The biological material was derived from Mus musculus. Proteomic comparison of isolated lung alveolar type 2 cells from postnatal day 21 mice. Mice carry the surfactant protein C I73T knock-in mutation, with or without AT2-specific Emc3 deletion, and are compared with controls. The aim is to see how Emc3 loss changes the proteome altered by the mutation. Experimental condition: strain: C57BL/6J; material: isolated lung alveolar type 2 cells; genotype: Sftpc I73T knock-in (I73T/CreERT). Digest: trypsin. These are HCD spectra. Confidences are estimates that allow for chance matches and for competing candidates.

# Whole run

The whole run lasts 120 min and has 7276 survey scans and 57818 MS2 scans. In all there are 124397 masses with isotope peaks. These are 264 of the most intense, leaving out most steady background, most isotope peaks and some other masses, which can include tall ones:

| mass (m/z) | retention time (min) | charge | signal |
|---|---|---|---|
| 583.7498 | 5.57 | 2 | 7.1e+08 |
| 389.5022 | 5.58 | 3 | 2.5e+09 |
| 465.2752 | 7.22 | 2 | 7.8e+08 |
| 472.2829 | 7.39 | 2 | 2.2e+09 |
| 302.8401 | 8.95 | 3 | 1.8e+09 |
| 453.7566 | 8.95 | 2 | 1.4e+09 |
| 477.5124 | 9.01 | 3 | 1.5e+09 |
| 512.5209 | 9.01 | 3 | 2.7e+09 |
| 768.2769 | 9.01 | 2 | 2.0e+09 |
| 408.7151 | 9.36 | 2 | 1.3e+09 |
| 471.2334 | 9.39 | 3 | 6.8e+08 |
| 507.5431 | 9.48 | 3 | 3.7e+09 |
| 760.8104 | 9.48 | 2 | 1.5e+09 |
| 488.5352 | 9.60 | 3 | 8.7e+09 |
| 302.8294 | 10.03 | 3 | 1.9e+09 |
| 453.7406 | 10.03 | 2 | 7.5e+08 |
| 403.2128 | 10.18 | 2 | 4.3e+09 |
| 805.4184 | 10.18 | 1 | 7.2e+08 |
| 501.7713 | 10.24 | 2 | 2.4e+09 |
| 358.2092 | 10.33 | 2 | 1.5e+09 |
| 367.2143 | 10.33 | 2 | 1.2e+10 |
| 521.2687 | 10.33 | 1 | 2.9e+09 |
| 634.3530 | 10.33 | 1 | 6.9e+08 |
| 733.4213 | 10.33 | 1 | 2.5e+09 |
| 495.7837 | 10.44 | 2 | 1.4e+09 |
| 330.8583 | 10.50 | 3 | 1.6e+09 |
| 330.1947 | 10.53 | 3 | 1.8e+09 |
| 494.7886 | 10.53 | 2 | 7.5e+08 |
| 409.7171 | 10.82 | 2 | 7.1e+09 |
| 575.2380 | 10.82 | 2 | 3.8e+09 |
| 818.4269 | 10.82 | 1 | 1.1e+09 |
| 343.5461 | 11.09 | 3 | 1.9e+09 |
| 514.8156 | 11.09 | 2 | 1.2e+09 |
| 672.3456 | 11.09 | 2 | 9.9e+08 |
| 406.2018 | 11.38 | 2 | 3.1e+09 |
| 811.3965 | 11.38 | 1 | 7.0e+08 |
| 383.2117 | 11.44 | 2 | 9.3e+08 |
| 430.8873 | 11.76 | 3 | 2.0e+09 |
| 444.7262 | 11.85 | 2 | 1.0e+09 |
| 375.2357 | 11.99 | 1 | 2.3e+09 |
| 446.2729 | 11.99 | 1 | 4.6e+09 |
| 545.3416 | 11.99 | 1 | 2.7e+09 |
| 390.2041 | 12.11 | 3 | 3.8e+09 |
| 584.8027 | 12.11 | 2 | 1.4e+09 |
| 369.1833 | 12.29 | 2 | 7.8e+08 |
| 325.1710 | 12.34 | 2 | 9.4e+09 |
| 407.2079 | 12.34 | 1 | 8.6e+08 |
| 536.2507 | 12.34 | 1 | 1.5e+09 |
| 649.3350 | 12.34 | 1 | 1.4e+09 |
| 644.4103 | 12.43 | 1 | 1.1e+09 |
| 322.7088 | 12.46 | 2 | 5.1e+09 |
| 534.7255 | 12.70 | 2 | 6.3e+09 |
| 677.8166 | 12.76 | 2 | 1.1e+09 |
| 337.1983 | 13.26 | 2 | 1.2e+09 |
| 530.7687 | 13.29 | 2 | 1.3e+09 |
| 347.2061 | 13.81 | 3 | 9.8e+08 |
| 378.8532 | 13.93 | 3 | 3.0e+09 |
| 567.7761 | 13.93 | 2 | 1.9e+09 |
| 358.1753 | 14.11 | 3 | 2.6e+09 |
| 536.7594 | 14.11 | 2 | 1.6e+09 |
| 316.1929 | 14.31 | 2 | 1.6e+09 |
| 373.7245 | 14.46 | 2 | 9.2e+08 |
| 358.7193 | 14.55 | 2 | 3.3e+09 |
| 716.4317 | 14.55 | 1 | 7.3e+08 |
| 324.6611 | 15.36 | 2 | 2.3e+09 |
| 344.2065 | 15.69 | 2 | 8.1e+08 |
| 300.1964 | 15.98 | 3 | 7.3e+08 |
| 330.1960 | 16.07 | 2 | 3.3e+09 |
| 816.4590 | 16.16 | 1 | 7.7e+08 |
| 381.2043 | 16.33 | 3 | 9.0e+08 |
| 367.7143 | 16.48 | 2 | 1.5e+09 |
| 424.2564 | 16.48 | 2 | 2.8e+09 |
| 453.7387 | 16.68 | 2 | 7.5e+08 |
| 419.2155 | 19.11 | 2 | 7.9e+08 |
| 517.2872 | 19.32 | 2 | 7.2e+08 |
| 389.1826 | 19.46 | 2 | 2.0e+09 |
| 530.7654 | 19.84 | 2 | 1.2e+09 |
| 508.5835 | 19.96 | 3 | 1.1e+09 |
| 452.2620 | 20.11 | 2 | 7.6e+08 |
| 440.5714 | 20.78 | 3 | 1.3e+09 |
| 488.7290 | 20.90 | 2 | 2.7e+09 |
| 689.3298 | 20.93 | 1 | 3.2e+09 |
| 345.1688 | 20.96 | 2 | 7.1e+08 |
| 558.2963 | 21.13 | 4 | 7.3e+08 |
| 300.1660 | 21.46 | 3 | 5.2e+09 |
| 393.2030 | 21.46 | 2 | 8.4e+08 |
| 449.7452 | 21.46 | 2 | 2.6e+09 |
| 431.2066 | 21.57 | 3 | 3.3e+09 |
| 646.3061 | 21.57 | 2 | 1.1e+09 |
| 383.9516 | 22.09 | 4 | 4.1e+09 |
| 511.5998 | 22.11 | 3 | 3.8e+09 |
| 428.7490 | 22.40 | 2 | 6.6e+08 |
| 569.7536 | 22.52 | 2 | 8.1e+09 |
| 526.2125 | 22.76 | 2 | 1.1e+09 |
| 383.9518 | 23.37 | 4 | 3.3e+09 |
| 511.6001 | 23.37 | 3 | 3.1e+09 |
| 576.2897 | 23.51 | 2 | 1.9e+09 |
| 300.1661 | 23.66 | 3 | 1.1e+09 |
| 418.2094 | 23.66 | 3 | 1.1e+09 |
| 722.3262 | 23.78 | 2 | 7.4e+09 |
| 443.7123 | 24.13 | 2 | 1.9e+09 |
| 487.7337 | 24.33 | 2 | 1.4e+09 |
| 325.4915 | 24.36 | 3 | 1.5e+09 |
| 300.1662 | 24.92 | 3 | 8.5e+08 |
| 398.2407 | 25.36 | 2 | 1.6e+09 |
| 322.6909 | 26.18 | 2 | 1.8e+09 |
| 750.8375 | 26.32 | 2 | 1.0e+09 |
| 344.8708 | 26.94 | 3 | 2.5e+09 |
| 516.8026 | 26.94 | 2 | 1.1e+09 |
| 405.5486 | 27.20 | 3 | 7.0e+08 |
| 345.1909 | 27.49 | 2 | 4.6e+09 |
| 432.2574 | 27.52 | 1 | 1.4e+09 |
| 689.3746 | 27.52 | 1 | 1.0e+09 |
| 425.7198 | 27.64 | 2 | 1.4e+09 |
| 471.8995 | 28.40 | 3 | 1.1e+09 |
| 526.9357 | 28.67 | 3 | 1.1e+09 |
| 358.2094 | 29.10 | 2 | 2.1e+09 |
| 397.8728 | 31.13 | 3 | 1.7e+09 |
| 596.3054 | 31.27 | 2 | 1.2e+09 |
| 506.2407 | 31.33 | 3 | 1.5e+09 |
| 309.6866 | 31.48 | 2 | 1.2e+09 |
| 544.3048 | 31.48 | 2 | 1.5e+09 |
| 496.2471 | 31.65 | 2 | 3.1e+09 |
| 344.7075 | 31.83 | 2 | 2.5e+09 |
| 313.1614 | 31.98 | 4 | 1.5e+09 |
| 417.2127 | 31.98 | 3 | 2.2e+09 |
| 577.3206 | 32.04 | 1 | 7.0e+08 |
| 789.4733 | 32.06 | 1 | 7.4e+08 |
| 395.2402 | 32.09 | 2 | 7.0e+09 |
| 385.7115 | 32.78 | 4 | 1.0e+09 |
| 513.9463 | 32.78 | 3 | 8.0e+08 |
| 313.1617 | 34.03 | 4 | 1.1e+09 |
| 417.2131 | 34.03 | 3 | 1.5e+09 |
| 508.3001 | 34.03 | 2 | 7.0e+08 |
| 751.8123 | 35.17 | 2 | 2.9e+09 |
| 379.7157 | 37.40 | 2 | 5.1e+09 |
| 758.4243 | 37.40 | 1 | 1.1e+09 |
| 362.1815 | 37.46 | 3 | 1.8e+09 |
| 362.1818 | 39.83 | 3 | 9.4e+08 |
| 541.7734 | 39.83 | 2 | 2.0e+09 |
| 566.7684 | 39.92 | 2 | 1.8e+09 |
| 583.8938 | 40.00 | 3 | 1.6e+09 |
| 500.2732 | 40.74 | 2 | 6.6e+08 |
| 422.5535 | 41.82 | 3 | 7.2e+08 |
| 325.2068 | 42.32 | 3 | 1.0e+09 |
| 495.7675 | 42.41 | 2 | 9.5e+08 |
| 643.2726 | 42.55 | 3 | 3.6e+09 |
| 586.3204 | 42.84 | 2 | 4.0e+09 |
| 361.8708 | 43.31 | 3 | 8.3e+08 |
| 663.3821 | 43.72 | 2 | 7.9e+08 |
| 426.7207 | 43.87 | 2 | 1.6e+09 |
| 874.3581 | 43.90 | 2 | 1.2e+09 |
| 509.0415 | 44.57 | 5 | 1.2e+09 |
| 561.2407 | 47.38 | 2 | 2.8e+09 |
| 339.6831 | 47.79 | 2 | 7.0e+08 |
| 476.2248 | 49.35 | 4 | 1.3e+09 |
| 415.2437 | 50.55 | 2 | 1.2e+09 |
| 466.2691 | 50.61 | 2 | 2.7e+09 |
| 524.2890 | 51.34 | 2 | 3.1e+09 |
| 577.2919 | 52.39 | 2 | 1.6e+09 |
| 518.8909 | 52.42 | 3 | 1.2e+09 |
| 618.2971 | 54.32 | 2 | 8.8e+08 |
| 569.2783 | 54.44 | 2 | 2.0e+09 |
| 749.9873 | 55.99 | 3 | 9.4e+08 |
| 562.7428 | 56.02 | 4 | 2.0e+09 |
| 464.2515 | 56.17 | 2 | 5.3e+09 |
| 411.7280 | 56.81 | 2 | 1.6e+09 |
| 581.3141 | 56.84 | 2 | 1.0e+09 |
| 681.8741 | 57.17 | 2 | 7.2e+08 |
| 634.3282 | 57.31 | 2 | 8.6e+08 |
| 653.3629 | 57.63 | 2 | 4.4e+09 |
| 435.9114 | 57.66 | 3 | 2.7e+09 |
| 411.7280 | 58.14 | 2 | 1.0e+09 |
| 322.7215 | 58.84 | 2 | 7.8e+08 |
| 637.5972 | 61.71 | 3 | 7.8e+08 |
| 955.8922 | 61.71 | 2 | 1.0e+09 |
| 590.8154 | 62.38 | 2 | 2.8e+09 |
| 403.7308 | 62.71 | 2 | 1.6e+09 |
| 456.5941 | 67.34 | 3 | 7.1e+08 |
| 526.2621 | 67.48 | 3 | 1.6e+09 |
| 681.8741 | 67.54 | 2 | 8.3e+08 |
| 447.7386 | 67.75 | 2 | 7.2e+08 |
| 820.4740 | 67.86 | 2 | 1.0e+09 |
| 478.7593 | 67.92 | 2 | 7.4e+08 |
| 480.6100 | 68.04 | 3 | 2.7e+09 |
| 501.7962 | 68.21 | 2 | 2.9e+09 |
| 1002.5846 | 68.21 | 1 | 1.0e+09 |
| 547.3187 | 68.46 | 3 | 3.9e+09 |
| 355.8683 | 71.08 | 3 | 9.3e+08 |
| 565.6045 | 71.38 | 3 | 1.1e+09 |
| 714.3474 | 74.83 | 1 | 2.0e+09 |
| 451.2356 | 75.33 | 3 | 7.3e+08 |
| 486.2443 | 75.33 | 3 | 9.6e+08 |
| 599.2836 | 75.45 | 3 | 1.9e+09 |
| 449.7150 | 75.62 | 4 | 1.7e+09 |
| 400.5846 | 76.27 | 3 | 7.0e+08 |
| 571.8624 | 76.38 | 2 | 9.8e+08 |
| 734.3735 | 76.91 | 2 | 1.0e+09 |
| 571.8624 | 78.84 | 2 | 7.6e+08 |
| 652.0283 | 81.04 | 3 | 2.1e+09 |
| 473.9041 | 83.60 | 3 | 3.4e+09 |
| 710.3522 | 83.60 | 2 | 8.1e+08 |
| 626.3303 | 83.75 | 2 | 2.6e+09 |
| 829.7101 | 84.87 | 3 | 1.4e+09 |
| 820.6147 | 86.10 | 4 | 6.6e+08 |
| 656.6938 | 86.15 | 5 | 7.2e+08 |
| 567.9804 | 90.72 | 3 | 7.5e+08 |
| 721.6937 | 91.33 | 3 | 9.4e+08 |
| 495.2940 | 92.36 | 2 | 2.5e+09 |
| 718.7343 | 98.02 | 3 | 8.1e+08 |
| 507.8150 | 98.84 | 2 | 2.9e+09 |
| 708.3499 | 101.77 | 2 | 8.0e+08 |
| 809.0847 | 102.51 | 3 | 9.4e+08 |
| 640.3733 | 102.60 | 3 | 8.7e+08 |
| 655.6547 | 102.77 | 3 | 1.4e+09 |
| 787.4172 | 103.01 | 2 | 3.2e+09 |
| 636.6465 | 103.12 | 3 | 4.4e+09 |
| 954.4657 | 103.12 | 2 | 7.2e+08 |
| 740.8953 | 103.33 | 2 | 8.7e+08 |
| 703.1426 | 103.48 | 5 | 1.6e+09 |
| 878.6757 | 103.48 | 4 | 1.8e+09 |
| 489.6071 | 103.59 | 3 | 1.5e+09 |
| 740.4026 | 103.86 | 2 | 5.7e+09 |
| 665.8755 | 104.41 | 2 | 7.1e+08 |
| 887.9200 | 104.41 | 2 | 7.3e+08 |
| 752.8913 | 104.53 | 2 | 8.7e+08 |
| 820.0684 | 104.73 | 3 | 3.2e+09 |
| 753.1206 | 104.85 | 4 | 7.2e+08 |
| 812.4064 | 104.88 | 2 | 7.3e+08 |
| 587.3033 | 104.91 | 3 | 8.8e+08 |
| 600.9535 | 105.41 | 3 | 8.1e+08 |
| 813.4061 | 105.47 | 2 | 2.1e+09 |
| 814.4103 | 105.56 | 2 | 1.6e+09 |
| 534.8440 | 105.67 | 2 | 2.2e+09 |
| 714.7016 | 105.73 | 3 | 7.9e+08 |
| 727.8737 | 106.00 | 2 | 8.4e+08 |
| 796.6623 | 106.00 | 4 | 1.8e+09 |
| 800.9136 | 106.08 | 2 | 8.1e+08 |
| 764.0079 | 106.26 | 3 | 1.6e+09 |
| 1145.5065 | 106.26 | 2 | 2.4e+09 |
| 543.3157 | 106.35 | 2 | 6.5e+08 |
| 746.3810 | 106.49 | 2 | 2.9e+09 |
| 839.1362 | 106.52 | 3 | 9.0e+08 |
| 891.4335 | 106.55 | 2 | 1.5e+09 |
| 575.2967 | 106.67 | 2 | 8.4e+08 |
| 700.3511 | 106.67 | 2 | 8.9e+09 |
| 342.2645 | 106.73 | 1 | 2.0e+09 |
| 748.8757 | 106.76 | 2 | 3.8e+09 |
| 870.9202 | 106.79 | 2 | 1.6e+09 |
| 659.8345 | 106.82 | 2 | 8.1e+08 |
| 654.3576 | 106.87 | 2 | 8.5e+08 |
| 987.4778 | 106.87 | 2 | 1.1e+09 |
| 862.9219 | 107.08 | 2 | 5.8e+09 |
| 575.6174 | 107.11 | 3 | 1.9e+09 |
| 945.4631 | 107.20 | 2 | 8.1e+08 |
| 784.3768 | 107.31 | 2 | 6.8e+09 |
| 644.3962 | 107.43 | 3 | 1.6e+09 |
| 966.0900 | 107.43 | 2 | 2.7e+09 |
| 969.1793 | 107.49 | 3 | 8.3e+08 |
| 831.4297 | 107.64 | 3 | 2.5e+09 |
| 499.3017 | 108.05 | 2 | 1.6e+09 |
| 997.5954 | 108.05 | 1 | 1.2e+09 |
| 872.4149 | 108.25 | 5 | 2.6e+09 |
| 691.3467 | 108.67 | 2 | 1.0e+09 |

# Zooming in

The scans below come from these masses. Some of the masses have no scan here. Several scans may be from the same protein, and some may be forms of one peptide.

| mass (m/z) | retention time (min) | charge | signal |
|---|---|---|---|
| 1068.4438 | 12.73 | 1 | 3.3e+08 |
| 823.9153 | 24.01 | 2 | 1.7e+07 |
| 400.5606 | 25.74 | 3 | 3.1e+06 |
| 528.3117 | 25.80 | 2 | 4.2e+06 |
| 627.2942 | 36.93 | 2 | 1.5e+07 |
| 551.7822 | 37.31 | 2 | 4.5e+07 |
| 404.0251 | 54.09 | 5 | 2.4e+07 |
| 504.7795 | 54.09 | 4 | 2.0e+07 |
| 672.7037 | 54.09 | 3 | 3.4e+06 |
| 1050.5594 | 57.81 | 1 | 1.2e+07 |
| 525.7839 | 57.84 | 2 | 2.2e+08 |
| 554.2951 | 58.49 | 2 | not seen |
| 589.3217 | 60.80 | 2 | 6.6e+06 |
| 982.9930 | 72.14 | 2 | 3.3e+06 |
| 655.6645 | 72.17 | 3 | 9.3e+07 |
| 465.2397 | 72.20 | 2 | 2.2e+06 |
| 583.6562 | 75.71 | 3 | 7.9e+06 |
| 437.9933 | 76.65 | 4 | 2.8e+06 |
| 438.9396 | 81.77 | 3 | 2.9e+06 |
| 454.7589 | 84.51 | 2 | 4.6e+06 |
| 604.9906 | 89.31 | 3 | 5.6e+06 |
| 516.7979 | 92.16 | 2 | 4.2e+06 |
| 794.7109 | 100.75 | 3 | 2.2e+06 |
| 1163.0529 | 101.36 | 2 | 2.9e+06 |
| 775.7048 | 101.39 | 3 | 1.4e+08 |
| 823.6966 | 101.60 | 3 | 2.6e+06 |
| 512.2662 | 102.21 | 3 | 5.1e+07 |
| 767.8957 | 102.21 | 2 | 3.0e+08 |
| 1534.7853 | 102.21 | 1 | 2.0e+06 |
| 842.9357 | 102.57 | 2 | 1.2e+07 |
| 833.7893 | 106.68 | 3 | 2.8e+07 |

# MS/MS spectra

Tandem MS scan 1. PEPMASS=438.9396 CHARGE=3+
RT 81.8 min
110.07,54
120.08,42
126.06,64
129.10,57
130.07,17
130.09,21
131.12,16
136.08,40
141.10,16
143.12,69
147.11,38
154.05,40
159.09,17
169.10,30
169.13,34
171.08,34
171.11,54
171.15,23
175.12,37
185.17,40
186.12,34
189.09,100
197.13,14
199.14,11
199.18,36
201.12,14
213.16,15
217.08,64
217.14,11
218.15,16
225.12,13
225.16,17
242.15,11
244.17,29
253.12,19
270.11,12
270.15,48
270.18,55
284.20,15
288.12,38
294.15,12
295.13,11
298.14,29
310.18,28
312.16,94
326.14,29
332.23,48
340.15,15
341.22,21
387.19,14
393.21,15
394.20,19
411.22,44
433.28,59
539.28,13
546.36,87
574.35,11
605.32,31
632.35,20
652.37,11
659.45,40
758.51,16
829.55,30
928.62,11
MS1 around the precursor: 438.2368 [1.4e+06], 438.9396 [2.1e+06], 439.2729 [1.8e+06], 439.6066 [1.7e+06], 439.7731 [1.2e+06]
Proposed peptides:
  SEAVVAVLLTK[Carbamidomethyl]K (good, 90%)
Fragment annotation: y1-H2O 129.10, y1-NH3 130.09, y1 147.11, a2 189.09, b2 217.08, b3-H2O 270.11, internal-AVV 270.18, internal-AVL 284.20, b3 288.12, y2 332.23, internal-AVVA 341.22, b4 387.19, y3 433.28, b6-H2O 539.28, y4 546.36, y5 659.45, y6 758.51, y7 829.55, y8 928.62

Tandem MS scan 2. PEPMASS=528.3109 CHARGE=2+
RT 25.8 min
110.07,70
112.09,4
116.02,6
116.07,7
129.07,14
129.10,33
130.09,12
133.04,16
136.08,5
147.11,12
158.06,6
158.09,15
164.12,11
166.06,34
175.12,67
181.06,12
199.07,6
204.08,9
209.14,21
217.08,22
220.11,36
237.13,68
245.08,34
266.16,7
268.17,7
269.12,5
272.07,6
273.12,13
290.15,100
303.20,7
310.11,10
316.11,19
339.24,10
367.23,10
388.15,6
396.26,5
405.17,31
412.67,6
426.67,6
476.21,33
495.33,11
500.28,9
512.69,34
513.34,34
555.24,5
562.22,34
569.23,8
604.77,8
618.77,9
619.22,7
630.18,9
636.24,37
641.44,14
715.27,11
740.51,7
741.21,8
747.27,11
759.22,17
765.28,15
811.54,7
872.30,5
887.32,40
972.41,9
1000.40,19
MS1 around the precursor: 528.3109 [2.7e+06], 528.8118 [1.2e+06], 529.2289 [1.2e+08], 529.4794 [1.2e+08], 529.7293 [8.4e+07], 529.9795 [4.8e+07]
Proposed peptides:
  DEAVKPLGVK (good, 90%)
Fragment annotation: y1-H2O 129.10, y1-NH3 130.09, y1 147.11, a2 217.08, b2 245.08, y3 303.20, b3 316.11, y5 513.34, y6 641.44, y7 740.51, y8 811.54

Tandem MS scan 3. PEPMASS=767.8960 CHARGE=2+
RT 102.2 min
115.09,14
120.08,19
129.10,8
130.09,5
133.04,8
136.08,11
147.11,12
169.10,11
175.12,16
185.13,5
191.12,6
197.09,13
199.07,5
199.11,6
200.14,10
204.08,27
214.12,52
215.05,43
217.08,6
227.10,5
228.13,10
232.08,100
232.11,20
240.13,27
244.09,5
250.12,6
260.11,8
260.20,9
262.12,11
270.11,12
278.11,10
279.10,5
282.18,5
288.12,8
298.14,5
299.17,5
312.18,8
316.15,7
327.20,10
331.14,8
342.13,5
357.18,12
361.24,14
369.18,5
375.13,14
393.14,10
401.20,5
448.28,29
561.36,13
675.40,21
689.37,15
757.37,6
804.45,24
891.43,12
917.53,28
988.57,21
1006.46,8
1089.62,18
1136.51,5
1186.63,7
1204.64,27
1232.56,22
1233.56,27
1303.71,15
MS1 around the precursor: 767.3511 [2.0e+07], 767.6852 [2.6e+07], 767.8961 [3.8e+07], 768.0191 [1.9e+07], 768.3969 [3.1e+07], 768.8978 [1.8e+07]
Proposed peptides:
  AC[Carbamidomethyl]VDTALENLSTLK (firm, 99%)
Fragment annotation: y1-H2O 129.10, y1-NH3 130.09, imm. C(cam) 133.04, y1 147.11, internal-AL 185.13, internal-DT-H2O 199.07, internal-NL-CO 200.14, a2 204.08, internal-DT 217.08, internal-NL 228.13, b2 232.08, internal-C[Carbamidomethyl]V-CO 232.11, internal-EN 244.09, internal-C[Carbamidomethyl]V 260.11, y2 260.20, internal-DTA-H2O 270.11, internal-DTA 288.12, internal-VDT-H2O 298.14, internal-VDT 316.15, b3 331.14, internal-LEN 357.18, y3 361.24, internal-C[Carbamidomethyl]VD 375.13, internal-DTAL 401.20, y4 448.28, y5 561.36, y6 675.40, y7 804.45, y8 917.53, y9 988.57, y10 1089.62, y11-H2O 1186.63, y11 1204.64, y12 1303.71

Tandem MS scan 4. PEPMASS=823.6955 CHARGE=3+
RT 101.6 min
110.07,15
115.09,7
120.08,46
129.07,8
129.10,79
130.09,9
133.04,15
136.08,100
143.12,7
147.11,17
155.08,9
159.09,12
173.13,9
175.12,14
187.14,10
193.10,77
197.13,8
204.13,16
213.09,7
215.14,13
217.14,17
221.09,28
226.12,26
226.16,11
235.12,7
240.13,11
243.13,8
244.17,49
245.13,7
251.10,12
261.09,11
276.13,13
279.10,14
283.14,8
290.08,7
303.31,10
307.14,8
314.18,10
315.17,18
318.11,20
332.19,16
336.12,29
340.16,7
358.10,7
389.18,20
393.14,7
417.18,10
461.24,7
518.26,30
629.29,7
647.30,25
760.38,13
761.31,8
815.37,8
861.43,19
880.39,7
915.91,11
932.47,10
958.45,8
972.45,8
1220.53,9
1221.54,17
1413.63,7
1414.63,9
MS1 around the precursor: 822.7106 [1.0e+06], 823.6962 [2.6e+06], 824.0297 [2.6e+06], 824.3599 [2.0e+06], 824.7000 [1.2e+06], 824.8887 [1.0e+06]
Proposed peptides:
  GYDYGPQFQGIC[Carbamidomethyl]EATLEGEQGK + a sodium ion in place of a proton (+21.982 Da) (site open) (good, 90%)
Fragment annotation: imm. F 120.08, y1-H2O 129.10, y1-NH3 130.09, imm. C(cam) 133.04, imm. Y 136.08, y1 147.11, internal-GP 155.08, internal-TL-CO 187.14, a2 193.10, internal-TL-H2O 197.13, y2 204.13, internal-TL 215.14, b2 221.09, internal-PQ 226.12, internal-LE 243.13, internal-YD-CO 251.10, internal-QF 276.13, internal-YD 279.10, internal-GPQ 283.14, y3-H2O 314.18, y3-NH3 315.17, b3-H2O 318.11, y3 332.19, b3 336.12, y4 461.24, y5 518.26, y6-H2O 629.29, y6 647.30, y7 760.38, y8 861.43, y9 932.47, y13 1413.63, y13 isotope 1414.63

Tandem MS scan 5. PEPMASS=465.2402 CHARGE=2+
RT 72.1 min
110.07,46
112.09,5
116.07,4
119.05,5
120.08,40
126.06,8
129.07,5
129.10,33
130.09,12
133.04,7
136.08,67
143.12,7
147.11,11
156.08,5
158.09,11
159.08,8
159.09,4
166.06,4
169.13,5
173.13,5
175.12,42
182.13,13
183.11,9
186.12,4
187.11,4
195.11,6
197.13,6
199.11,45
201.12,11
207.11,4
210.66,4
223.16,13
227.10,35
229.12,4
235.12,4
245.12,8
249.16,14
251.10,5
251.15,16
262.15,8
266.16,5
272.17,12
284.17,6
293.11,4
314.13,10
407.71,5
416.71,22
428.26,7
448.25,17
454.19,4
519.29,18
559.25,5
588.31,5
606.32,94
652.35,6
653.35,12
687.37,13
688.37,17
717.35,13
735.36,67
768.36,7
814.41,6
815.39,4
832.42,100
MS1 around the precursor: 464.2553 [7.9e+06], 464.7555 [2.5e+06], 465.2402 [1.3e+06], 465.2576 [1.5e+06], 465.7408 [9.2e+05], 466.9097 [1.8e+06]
Proposed peptides:
  PPESASVSR (firm, 99%)
Fragment annotation: imm. R-NH3 112.09, y1-NH3 158.09, internal-SA 159.08, y1 175.12, internal-SV 187.11, b2 195.11, internal-PE-CO 199.11, internal-PE 227.10, y2-NH3 245.12, y2 262.15, internal-PES 314.13, y8-H2O++ 407.71, y8++ 416.71, y4 448.25, y5 519.29, y6-H2O 588.31, y6 606.32, y7-H2O 717.35, y7 735.36, y8-H2O 814.41, y8-NH3 815.39, y8 832.42

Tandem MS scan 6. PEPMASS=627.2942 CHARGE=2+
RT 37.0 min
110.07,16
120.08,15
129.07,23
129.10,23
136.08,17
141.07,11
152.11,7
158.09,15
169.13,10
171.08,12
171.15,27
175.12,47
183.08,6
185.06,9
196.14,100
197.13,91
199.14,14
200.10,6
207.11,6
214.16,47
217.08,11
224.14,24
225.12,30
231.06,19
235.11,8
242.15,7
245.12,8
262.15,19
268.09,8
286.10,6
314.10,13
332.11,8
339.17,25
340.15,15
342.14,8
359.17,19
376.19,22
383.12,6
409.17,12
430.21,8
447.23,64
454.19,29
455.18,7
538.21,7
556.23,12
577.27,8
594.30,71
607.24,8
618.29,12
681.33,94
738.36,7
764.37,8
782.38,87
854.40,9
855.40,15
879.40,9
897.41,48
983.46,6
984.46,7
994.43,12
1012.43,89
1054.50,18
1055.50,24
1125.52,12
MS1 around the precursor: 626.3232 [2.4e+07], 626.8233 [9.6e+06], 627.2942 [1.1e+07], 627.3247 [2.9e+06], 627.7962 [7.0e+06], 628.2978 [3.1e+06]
Proposed peptides:
  QLDDTSFANSR (firm, 99%)
Fragment annotation: imm. F 120.08, y1-NH3 158.09, y1 175.12, internal-SF-CO 207.11, a2 214.16, internal-DT 217.08, b2-H2O 224.14, b2-NH3 225.12, internal-DD 231.06, internal-SF 235.11, b2 242.15, y2-NH3 245.12, y2 262.15, internal-DDT-H2O 314.10, internal-DDT 332.11, b3-H2O 339.17, b3-NH3 340.15, y3-NH3 359.17, y3 376.19, y4-NH3 430.21, y4 447.23, b4-H2O 454.19, b4-NH3 455.18, b5-NH3 556.23, y5-NH3 577.27, y5 594.30, parent-H2O++ 618.29, y6 681.33, y7-H2O 764.37, y7 782.38, y8-H2O 879.40, y8 897.41, y9-H2O 994.43, y9 1012.43, y10 1125.52

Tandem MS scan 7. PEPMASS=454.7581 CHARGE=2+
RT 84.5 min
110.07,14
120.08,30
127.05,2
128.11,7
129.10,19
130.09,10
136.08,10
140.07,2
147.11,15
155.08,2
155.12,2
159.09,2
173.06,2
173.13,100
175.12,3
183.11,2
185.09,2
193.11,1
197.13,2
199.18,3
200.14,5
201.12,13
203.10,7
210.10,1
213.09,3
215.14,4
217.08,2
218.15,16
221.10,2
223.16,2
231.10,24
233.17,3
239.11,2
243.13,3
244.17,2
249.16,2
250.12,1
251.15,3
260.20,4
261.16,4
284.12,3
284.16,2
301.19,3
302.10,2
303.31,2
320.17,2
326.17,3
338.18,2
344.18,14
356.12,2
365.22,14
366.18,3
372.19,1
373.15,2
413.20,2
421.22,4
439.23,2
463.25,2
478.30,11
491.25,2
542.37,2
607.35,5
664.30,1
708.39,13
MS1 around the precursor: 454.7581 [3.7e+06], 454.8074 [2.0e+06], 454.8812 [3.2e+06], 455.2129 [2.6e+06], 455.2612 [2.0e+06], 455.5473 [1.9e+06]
Proposed peptides:
  SLTELFAK (firm, 99%)
Fragment annotation: imm. F 120.08, y1-H2O 129.10, y1-NH3 130.09, y1 147.11, a2 173.13, b2-H2O 183.11, internal-LT-H2O 197.13, y2-H2O 200.14, b2 201.12, internal-TE-CO 203.10, internal-TE-H2O 213.09, internal-LT 215.14, y2 218.15, internal-TE 231.10, internal-LF-CO 233.17, internal-EL 243.13, internal-LF 261.16, b3-H2O 284.16, internal-LTE-H2O 326.17, internal-LTE 344.18, y3 365.22, b4-H2O 413.20, y4 478.30, internal-TELF 491.25, y5 607.35, y6 708.39

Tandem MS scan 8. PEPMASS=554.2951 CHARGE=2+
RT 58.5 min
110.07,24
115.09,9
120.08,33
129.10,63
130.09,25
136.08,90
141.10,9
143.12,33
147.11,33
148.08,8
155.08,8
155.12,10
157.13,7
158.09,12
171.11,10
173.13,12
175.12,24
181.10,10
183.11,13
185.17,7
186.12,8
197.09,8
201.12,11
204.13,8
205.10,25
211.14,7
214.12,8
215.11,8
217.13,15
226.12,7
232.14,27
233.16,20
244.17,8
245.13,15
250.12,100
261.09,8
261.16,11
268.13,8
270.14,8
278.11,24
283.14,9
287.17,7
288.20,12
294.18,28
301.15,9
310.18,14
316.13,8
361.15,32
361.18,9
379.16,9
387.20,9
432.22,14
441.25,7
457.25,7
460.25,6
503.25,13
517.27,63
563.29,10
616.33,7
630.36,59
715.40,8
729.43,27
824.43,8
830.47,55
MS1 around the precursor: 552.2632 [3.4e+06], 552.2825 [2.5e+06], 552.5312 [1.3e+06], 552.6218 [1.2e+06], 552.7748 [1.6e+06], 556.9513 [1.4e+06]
Proposed peptides:
  [Carbamidomethyl]-GYTVLGVEGR (fair, 65%)
  something else (speculative, 35%)
Fragment annotation: imm. Y 136.08, internal-LG-CO 143.12, y1-NH3 158.09, internal-LG 171.11, internal-TV-CO 173.13, y1 175.12, internal-TV-H2O 183.11, internal-TV 201.12, y2-NH3 215.11, y2 232.14, a2 250.12, b2 278.11, b3-H2O 361.15, y3 361.18, b3 379.16, y4 460.25, y5 517.27, y6 630.36, y7 729.43, y8 830.47

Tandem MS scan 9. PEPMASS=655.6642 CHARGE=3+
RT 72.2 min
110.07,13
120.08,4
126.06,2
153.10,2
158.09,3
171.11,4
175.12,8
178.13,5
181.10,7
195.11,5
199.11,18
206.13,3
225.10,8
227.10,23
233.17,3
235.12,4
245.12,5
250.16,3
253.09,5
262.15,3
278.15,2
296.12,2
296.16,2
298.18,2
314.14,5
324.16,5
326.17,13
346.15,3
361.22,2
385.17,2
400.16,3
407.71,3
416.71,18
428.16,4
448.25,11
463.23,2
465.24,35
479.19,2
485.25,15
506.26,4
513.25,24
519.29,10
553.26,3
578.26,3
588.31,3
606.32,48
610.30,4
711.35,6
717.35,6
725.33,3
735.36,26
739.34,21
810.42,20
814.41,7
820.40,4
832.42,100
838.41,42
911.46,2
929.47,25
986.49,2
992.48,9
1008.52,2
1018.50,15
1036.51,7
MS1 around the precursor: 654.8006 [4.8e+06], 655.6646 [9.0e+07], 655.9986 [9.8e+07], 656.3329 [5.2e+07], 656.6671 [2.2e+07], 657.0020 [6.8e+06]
Against scan 5, the neutral mass is about 1035.50 Da heavier. The two peak together, so the shorter may have broken off the longer in the ion source. Shared peaks include scan 5's y1, y2, y4, y5, y6, y7, y8 and y8++.
Proposed peptides:
  LFDHPEVPTPPESASVSR (firm, 99%)
Fragment annotation: imm. H 110.07, imm. F 120.08, y1-NH3 158.09, internal-PT-CO 171.11, y1 175.12, internal-PT-H2O 181.10, internal-PP 195.11, internal-PT 199.11, internal-DH-CO 225.10, internal-PE 227.10, a2 233.17, internal-HP 235.12, y2-NH3 245.12, internal-DH 253.09, y2 262.15, internal-PTP-H2O 278.15, internal-PES-H2O 296.12, internal-PTP 296.16, internal-VPT 298.18, internal-PES 314.14, internal-PPE 324.16, internal-PEV 326.17, y3 361.22, internal-PESA 385.17, internal-FDH 400.16, y8-H2O++ 407.71, y8++ 416.71, y4 448.25, internal-HPEV 463.23, y9++ 465.24, internal-DHPE 479.19, a4 485.25, b4 513.25, y5 519.29, y6-H2O 588.31, y6 606.32, b5 610.30, a6 711.35, y7-H2O 717.35, y7 735.36, b6 739.34, a7 810.42, y8-H2O 814.41, b7-H2O 820.40, y8 832.42, b7 838.41, y9-H2O 911.46, y9 929.47, a9 1008.52, b9-H2O 1018.50, b9 1036.51

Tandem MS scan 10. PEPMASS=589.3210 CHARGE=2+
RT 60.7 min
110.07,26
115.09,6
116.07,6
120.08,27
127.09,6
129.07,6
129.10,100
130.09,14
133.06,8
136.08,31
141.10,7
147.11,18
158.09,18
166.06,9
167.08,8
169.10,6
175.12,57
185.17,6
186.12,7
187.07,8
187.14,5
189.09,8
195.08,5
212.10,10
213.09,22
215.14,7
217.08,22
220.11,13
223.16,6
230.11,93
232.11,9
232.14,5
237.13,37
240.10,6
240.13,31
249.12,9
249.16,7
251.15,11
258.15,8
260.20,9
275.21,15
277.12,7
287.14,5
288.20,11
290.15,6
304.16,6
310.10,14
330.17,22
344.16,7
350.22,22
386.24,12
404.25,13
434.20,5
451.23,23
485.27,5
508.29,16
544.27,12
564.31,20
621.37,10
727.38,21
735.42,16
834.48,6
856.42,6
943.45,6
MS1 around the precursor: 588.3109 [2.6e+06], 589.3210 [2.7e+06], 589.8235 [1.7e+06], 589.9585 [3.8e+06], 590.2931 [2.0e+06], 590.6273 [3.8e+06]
Proposed peptides:
  VHLTGINVNPN (firm, 99%)
Fragment annotation: imm. H 110.07, y1 133.06, y2-H2O 212.10, y2-NH3 213.09, y2 230.11, b2 237.13, y3 344.16, b3 350.22, b5 508.29, b6 621.37, y7 727.38, b7 735.42, b8 834.48

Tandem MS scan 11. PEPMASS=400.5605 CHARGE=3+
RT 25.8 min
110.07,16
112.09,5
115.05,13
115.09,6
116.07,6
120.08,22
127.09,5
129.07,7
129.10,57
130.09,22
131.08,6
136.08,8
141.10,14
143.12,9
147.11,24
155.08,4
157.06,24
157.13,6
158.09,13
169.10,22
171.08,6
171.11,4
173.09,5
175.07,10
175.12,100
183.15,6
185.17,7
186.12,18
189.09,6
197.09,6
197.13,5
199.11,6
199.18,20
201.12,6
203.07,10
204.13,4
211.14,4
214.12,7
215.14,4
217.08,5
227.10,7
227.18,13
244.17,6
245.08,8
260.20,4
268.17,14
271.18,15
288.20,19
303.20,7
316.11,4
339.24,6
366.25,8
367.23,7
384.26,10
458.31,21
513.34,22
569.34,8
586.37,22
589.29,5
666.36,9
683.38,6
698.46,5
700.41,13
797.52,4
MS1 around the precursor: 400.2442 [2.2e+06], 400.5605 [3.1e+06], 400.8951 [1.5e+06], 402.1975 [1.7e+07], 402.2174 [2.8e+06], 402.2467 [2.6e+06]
Proposed peptides:
  SDEAVK[Carbamidomethyl]PLGVK (tentative, 40%)
  something else (tentative, 60%)
Fragment annotation: y1-H2O 129.10, y1-NH3 130.09, y1 147.11, a2 175.07, b2 203.07, y3 303.20, y5 513.34, y6 698.46, y7 797.52

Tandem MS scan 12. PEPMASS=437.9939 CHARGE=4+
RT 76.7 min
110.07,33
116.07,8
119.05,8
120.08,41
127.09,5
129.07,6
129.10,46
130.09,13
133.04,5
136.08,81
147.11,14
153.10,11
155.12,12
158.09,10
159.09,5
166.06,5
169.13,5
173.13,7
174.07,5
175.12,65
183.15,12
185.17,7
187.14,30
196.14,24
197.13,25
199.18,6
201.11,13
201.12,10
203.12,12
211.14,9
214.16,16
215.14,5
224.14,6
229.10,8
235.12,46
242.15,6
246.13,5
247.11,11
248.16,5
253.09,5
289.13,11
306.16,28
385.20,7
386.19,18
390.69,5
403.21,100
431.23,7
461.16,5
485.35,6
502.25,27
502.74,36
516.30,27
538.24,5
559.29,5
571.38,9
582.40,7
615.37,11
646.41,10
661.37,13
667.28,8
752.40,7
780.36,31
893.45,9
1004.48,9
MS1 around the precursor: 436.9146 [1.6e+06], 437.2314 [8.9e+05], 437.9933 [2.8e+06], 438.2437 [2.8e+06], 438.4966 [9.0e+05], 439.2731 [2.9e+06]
Proposed peptides:
  QILEREHDLVLPMR (good, 90%)
Fragment annotation: imm. H 110.07, y1-NH3 158.09, y1 175.12, a2 214.16, b2-H2O 224.14, b2 242.15, y2-NH3 289.13, y2 306.16, y3-H2O 385.20, y3-NH3 386.19, y3 403.21, b8-H2O++ 502.25, b8-NH3++ 502.74, y4 516.30, internal-REHD 538.24, b9-NH3++ 559.29, y5 615.37, b6-NH3 752.40, b8-NH3 1004.48

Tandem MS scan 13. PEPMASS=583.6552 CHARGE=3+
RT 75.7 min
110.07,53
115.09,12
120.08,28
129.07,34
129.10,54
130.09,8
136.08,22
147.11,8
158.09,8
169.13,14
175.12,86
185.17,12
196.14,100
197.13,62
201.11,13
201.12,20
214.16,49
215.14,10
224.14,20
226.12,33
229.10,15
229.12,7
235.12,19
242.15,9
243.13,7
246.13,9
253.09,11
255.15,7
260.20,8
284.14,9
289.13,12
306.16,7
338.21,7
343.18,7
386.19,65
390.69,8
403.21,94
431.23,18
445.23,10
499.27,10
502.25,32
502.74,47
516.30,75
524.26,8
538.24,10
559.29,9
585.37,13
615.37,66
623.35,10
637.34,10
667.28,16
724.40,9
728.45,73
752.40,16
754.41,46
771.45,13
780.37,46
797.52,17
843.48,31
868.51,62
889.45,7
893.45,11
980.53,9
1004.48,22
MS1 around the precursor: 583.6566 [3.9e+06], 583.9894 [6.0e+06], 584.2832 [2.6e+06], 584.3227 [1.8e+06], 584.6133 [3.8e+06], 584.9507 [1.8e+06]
Same neutral mass as scan 12, in a different charge state. The peaks in common include scan 12's b2, y1, y2, y3, y4 and y5.
Proposed peptides:
  QILEREHDLVLPMR (firm, 99%)
Fragment annotation: imm. H 110.07, y1-NH3 158.09, y1 175.12, internal-PM-CO 201.11, internal-DL-CO 201.12, a2 214.16, internal-LE-CO 215.14, b2-H2O 224.14, internal-PM 229.10, internal-DL 229.12, b2 242.15, internal-LE 243.13, internal-HD 253.09, y2-NH3 289.13, y2 306.16, b3-NH3 338.21, y3-NH3 386.19, y3 403.21, b7-NH3++ 445.23, y4-NH3 499.27, b8-H2O++ 502.25, b8-NH3++ 502.74, y4 516.30, internal-REHD 538.24, b9-NH3++ 559.29, y5 615.37, b5-NH3 623.35, y6 728.45, b6-NH3 752.40, y12++ 754.41, y7 843.48, b7-NH3 889.45, y8 980.53, b8-NH3 1004.48

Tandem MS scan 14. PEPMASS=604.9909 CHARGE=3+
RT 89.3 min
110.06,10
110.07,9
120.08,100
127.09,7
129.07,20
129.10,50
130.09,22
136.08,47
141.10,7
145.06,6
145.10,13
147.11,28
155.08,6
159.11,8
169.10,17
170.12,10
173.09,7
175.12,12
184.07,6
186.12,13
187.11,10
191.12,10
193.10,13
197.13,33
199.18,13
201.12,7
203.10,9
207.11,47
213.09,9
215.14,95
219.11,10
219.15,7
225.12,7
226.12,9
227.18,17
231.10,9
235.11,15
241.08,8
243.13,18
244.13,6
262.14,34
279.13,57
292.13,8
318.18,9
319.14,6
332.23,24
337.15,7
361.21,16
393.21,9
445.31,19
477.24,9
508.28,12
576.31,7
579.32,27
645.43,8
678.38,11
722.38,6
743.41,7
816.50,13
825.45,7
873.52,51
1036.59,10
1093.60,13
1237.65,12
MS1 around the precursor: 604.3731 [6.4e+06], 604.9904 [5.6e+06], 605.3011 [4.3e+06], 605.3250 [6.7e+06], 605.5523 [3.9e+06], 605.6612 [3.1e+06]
Proposed peptides:
  EIVSFGSGYGGNSLLGKK (firm, 99%)
Fragment annotation: imm. F 120.08, y1-H2O 129.10, y1-NH3 130.09, imm. Y 136.08, internal-GS 145.06, y1 147.11, internal-VS-CO 159.11, internal-VS-H2O 169.10, internal-GK 186.12, internal-VS 187.11, internal-LL-CO 199.18, internal-SL 201.12, internal-SF-CO 207.11, a2 215.14, b2-H2O 225.12, internal-LL 227.18, internal-SF 235.11, b2 243.13, internal-SFG 292.13, y3 332.23, y4 445.31, y6 645.43, y8 816.50, y9 873.52, y10 1036.59, y11 1093.60, y13 1237.65

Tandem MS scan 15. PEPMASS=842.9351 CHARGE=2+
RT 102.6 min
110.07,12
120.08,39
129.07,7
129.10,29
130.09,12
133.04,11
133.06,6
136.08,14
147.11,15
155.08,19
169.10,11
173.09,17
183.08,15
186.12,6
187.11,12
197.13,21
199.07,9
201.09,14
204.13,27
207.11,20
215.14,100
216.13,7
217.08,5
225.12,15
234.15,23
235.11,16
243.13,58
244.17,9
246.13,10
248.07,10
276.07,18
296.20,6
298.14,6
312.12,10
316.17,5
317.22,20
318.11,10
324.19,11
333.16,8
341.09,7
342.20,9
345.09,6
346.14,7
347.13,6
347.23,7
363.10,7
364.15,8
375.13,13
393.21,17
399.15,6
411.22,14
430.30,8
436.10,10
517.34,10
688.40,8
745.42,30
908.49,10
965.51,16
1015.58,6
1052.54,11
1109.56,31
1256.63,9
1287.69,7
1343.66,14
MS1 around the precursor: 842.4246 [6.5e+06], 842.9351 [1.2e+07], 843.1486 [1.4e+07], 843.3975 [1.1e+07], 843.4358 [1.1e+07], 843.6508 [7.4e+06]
Compared with scan 14, this peptide measures about 128.10 Da lighter. The peaks in common include that scan's b2 and y1. Moved by the same mass: that scan's y3 to 204.13 (y2 here), y4 to 317.22 (y3 here), y6 to 517.34 (y5 here), y8 to 688.40 (y7 here), y9 to 745.42 (y8 here).
Proposed peptides:
  EIVSFGSGYGGNSLLGK (firm, 99%)
Fragment annotation: imm. F 120.08, y1-H2O 129.10, y1-NH3 130.09, imm. Y 136.08, y1 147.11, y2-H2O 186.12, y2-NH3 187.11, y2 204.13, internal-SF-CO 207.11, a2 215.14, b2-H2O 225.12, internal-SF 235.11, b2 243.13, y3 317.22, b3-H2O 324.19, b3 342.20, b4-H2O 411.22, y4 430.30, y5 517.34, y7 688.40, y8 745.42, y9 908.49, y10 965.51, y11 1052.54, y12 1109.56, y13 1256.63, y14 1343.66

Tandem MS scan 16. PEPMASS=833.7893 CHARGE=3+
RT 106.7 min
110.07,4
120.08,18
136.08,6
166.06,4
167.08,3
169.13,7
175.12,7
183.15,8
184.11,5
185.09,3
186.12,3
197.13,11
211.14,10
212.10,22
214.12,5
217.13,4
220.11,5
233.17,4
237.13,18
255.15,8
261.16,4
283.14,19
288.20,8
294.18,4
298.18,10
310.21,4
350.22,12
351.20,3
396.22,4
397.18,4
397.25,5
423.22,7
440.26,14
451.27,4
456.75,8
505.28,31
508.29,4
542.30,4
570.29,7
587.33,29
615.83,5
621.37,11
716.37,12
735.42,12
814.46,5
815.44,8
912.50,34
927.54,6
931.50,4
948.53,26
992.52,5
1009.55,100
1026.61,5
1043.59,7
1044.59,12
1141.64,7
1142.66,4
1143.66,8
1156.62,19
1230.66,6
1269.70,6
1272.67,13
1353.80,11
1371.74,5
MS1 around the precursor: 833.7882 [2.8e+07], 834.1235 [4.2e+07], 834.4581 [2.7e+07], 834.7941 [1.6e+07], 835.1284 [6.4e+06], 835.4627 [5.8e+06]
Against scan 10, this peptide measures about 1321.72 Da heavier. The peaks in common include that scan's b2, b3, b5, b6 and b7.
Proposed peptides:
  VHLTGINVNPNALFPPVEFPAPR (firm, 99%)
Fragment annotation: imm. H 110.07, imm. F 120.08, internal-PV-CO 169.13, y1 175.12, internal-NP-CO 184.11, internal-NV-CO 186.12, internal-PV 197.13, internal-NP 212.10, internal-NV 214.12, b4-H2O++ 217.13, internal-LF-CO 233.17, b2 237.13, y2-NH3 255.15, internal-LF 261.16, internal-PNA 283.14, internal-PPV 294.18, b3 350.22, internal-PNAL 396.22, internal-NPNA 397.18, internal-PPVE 423.22, y4 440.26, b4 451.27, y8++ 456.75, y9++ 505.28, b5 508.29, internal-PPVEF 570.29, y5 587.33, b12++ 615.83, b6 621.37, y6 716.37, b7 735.42, y7 815.44, y8 912.50, b9-NH3 931.50, b9 948.53, y9-NH3 992.52, y9 1009.55, y10 1156.62, b12 1230.66, y11 1269.70

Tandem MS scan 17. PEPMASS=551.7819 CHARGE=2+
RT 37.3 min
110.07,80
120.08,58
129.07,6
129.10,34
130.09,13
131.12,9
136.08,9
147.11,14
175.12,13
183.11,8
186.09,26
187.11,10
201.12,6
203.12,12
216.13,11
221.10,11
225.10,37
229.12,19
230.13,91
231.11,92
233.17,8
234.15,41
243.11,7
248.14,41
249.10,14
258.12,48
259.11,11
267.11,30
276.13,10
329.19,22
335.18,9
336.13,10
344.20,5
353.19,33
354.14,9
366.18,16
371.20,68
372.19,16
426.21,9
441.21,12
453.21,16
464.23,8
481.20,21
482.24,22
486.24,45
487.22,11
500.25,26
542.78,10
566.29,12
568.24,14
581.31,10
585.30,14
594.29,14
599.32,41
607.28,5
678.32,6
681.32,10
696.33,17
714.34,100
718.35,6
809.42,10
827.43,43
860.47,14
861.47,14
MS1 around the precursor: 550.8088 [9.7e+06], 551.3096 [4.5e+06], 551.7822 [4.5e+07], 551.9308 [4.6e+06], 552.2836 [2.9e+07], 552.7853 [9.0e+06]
Proposed peptides:
  QFLDVEHSK (firm, 99%)
Fragment annotation: imm. H 110.07, imm. F 120.08, y1-H2O 129.10, y1-NH3 130.09, y1 147.11, internal-LD-CO 201.12, y2-H2O 216.13, internal-HS 225.10, internal-LD 229.12, y2 234.15, a2 248.14, internal-EH-H2O 249.10, b2-H2O 258.12, b2-NH3 259.11, internal-EH 267.11, b2 276.13, internal-EHS-H2O 336.13, y3-H2O 353.19, internal-EHS 354.14, internal-VEH 366.18, y3 371.20, b3-NH3 372.19, b7-H2O++ 426.21, internal-VEHS 453.21, internal-DVEH 481.20, y4-H2O 482.24, b4-H2O 486.24, b4-NH3 487.22, y4 500.25, parent-H2O++ 542.78, y5-H2O 581.31, b5-H2O 585.30, y5 599.32, y6-H2O 696.33, y6 714.34, y7-H2O 809.42, y7 827.43
Likely interfering peptide: IFRDGEEAGAYDGPR/3 at m/z 551.60, with y1 175.12, y3 329.19, y5 607.28, y6 678.32, b6 718.35

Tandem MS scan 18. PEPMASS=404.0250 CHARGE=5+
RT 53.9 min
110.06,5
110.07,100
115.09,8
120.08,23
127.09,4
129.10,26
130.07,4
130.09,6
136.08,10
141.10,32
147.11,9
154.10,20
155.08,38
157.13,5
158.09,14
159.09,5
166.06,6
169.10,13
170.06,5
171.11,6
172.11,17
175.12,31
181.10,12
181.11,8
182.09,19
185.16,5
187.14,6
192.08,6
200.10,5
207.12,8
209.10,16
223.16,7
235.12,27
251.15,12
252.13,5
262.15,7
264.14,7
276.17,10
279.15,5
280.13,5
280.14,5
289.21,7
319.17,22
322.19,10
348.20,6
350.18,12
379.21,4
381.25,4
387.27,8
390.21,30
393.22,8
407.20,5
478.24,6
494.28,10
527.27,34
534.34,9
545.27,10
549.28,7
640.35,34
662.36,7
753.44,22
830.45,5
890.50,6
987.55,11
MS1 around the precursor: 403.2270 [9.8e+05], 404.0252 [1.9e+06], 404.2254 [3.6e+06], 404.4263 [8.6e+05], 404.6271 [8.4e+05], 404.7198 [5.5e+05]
Proposed peptides:
  QAPAPTAHAALPHLLHASGR (good, 90%)
Fragment annotation: imm. H 110.07, internal-AP-CO 141.10, y1-NH3 158.09, internal-AP 169.10, a2 172.11, y1 175.12, internal-AH-CO 181.11, b2-H2O 182.09, b2 200.10, internal-PH-CO 207.12, internal-AH 209.10, internal-HL-CO 223.16, internal-PH 235.12, internal-HL 251.15, y5++ 264.14, b3-H2O 279.15, b3-NH3 280.13, internal-AHA 280.14, y3 319.17, internal-LHA 322.19, internal-LPH 348.20, b4-H2O 350.18, y4 390.21, internal-HAAL 393.22, internal-PTAH 407.20, internal-PTAHA 478.24, y9++ 494.28, y5 527.27, internal-PTAHAA 549.28, y6 640.35, y7 753.44, y8 890.50, y9 987.55

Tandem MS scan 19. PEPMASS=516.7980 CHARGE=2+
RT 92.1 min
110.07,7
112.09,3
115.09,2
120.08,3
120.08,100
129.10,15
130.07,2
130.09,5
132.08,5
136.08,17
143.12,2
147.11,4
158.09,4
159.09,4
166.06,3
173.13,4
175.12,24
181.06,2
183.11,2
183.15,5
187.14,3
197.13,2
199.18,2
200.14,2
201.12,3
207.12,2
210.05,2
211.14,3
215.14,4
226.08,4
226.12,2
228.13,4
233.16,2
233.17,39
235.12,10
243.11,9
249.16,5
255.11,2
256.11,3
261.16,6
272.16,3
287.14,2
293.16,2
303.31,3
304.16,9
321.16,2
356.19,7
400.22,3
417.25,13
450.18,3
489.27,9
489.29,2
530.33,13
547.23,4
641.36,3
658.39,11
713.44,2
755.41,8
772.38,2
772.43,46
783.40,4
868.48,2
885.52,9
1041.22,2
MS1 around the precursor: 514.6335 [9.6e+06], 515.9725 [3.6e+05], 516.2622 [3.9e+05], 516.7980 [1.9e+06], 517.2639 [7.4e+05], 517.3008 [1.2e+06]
Proposed peptides:
  FLNQLLER (firm, 99%)
Fragment annotation: imm. R-NH3 112.09, imm. F 120.08, y1-NH3 158.09, y1 175.12, internal-LN-CO 200.14, internal-LN 228.13, a2 233.17, internal-NQ 243.11, b2 261.16, y2-NH3 287.14, y2 304.16, internal-LNQ 356.19, y3-NH3 400.22, y3 417.25, y4 530.33, y5-NH3 641.36, y5 658.39, y6-NH3 755.41, y6 772.43, y7-NH3 868.48, y7 885.52

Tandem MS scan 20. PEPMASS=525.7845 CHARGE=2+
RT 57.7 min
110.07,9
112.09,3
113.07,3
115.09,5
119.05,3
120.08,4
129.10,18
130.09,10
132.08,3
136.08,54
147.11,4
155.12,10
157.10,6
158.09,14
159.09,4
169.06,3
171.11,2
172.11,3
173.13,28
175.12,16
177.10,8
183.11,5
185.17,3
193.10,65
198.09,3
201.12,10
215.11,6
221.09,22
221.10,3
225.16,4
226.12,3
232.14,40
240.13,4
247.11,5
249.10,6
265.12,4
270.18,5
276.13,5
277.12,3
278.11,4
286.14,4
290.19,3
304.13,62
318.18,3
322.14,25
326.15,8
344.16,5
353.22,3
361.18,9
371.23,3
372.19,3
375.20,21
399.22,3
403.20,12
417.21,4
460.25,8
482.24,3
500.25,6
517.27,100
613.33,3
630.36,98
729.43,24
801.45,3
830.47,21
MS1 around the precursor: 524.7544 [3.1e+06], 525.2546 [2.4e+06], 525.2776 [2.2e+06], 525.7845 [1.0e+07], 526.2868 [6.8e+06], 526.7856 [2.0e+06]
Proposed peptides:
  GYTVLGVEGR (firm, 99%)
Fragment annotation: imm. R-NH3 112.09, internal-GV-CO 129.10, imm. Y 136.08, internal-GV 157.10, y1-NH3 158.09, internal-LG 171.11, internal-TV-CO 173.13, y1 175.12, internal-TV-H2O 183.11, a2 193.10, internal-TV 201.12, y2-NH3 215.11, b2 221.09, y2 232.14, internal-YT-H2O 247.11, internal-YT 265.12, internal-VLG 270.18, internal-GVE 286.14, b3-H2O 304.13, b3 322.14, y3-NH3 344.16, y3 361.18, internal-TVLG 371.23, internal-LGVE 399.22, b4-H2O 403.20, y4 460.25, y5-NH3 500.25, y5 517.27, y6-NH3 613.33, y6 630.36, y7 729.43, y8 830.47

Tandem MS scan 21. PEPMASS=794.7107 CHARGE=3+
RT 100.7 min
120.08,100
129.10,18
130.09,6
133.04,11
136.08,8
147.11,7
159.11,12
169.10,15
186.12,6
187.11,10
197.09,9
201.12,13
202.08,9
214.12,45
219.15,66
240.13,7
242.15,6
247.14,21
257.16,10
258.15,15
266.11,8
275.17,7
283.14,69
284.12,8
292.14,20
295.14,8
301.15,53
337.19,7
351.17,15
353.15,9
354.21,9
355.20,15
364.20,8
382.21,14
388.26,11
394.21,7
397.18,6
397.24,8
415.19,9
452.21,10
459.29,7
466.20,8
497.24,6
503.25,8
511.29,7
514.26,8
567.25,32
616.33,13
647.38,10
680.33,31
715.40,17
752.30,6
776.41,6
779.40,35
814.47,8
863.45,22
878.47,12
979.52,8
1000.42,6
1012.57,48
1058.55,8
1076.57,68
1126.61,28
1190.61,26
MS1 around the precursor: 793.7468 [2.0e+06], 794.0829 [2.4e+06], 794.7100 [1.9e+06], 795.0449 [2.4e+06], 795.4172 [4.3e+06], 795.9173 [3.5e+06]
Proposed peptides: unknown

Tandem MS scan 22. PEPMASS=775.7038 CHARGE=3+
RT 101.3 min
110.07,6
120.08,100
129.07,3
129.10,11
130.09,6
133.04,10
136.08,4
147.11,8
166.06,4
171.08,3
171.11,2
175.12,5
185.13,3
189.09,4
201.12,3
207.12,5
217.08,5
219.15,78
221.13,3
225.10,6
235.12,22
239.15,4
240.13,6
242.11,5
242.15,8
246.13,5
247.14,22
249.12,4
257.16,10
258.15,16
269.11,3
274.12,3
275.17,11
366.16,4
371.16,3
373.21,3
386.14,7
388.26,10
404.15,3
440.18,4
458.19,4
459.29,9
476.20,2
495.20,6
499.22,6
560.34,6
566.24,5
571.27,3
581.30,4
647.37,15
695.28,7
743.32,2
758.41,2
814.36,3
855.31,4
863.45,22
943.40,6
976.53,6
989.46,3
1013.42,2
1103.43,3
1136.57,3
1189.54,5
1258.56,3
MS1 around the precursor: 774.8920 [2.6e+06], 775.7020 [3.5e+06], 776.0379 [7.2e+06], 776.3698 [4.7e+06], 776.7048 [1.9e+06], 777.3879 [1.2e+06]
Proposed peptides:
  FVFTPHMEAEC[Carbamidomethyl]LSESTALQK (firm, 99%)
Fragment annotation: imm. H 110.07, imm. F 120.08, y1-H2O 129.10, y1-NH3 130.09, imm. C(cam) 133.04, y1 147.11, internal-ST-H2O 171.08, internal-AL 185.13, internal-ST 189.09, internal-LS 201.12, internal-PH-CO 207.12, internal-SE 217.08, a2 219.15, internal-FT-CO 221.13, internal-PH 235.12, internal-LQ 242.15, internal-C[Carbamidomethyl]L-CO 246.13, b2 247.14, internal-FT 249.12, y2-H2O 257.16, y2-NH3 258.15, internal-HM 269.11, internal-C[Carbamidomethyl]L 274.12, y2 275.17, internal-PHM 366.16, internal-STAL 373.21, y3 388.26, y4 459.29, internal-PHME 495.20, y5 560.34, internal-PHMEA 566.24, y6 647.37, internal-PHMEAE 695.28, y7-H2O 758.41, y8 863.45, y9 976.53, b8 989.46, y10 1136.57, b10 1189.54

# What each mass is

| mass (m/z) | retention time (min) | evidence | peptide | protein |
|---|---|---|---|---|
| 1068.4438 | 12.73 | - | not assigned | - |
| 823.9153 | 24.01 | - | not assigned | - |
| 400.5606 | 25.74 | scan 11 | SDEAVK[Carbamidomethyl]PLGVK (only a guess) | Fasn, if the peptide is right |
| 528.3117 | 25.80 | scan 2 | DEAVKPLGVK | Fasn |
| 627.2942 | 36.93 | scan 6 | QLDDTSFANSR | Fasn |
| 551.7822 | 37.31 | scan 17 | QFLDVEHSK | Fasn |
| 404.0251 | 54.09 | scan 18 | QAPAPTAHAALPHLLHASGR | Fasn |
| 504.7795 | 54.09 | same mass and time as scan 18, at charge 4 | QAPAPTAHAALPHLLHASGR | Fasn |
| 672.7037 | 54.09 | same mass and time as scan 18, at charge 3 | QAPAPTAHAALPHLLHASGR | Fasn |
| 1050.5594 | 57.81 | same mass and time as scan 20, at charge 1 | GYTVLGVEGR | Fasn |
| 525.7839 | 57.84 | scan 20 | GYTVLGVEGR | Fasn |
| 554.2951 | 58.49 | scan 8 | [Carbamidomethyl]-GYTVLGVEGR (uncertain) | Fasn, if the peptide is right |
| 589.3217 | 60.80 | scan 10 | VHLTGINVNPN | Fasn |
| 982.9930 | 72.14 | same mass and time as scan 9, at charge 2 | LFDHPEVPTPPESASVSR | Fasn |
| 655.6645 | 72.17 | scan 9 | LFDHPEVPTPPESASVSR | Fasn |
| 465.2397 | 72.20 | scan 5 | PPESASVSR | Fasn |
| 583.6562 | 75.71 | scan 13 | QILEREHDLVLPMR | Fasn |
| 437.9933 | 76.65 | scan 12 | QILEREHDLVLPMR | Fasn |
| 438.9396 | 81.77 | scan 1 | SEAVVAVLLTK[Carbamidomethyl]K | Fasn |
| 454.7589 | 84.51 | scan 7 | SLTELFAK | Trnt1 |
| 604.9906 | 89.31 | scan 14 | EIVSFGSGYGGNSLLGKK | Pck2 |
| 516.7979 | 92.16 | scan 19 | FLNQLLER | Arhgef2 |
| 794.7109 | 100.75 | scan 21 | not assigned | - |
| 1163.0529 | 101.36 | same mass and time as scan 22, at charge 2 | FVFTPHMEAEC[Carbamidomethyl]LSESTALQK | Fasn |
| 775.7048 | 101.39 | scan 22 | FVFTPHMEAEC[Carbamidomethyl]LSESTALQK | Fasn |
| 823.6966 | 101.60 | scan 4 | GYDYGPQFQGIC[Carbamidomethyl]EATLEGEQGK with a sodium ion in place of a proton (+21.982 Da); the site is not settled | Fasn |
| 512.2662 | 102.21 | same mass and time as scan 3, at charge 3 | AC[Carbamidomethyl]VDTALENLSTLK | Fasn |
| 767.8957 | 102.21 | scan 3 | AC[Carbamidomethyl]VDTALENLSTLK | Fasn |
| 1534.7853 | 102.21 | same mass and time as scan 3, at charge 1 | AC[Carbamidomethyl]VDTALENLSTLK | Fasn |
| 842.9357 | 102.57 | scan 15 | EIVSFGSGYGGNSLLGK | Pck2 |
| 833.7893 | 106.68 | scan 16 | VHLTGINVNPNALFPPVEFPAPR | Fasn |

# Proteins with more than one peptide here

- Scans 1, 2, 3, 4, 5, 6, 9, 10, 12, 13, 16, 17, 18, 20 and 22: 14 peptides of Fatty acid synthase (Fasn, P19096). These scans cover residues 225-236, 410-429, 469-478, 524-533, 803-825, 968-985, 999-1020, 1118-1137, 1221-1234, 1707-1717, 2158-2171 and 2367-2375 of its 2504 residues. Scans 8 and 11 may belong here too.
- Scans 14 and 15: 2 peptides of Phosphoenolpyruvate carboxykinase [GTP], mitochondrial (Pck2, Q8BH04). These scans cover residues 245-262 of its 640 residues.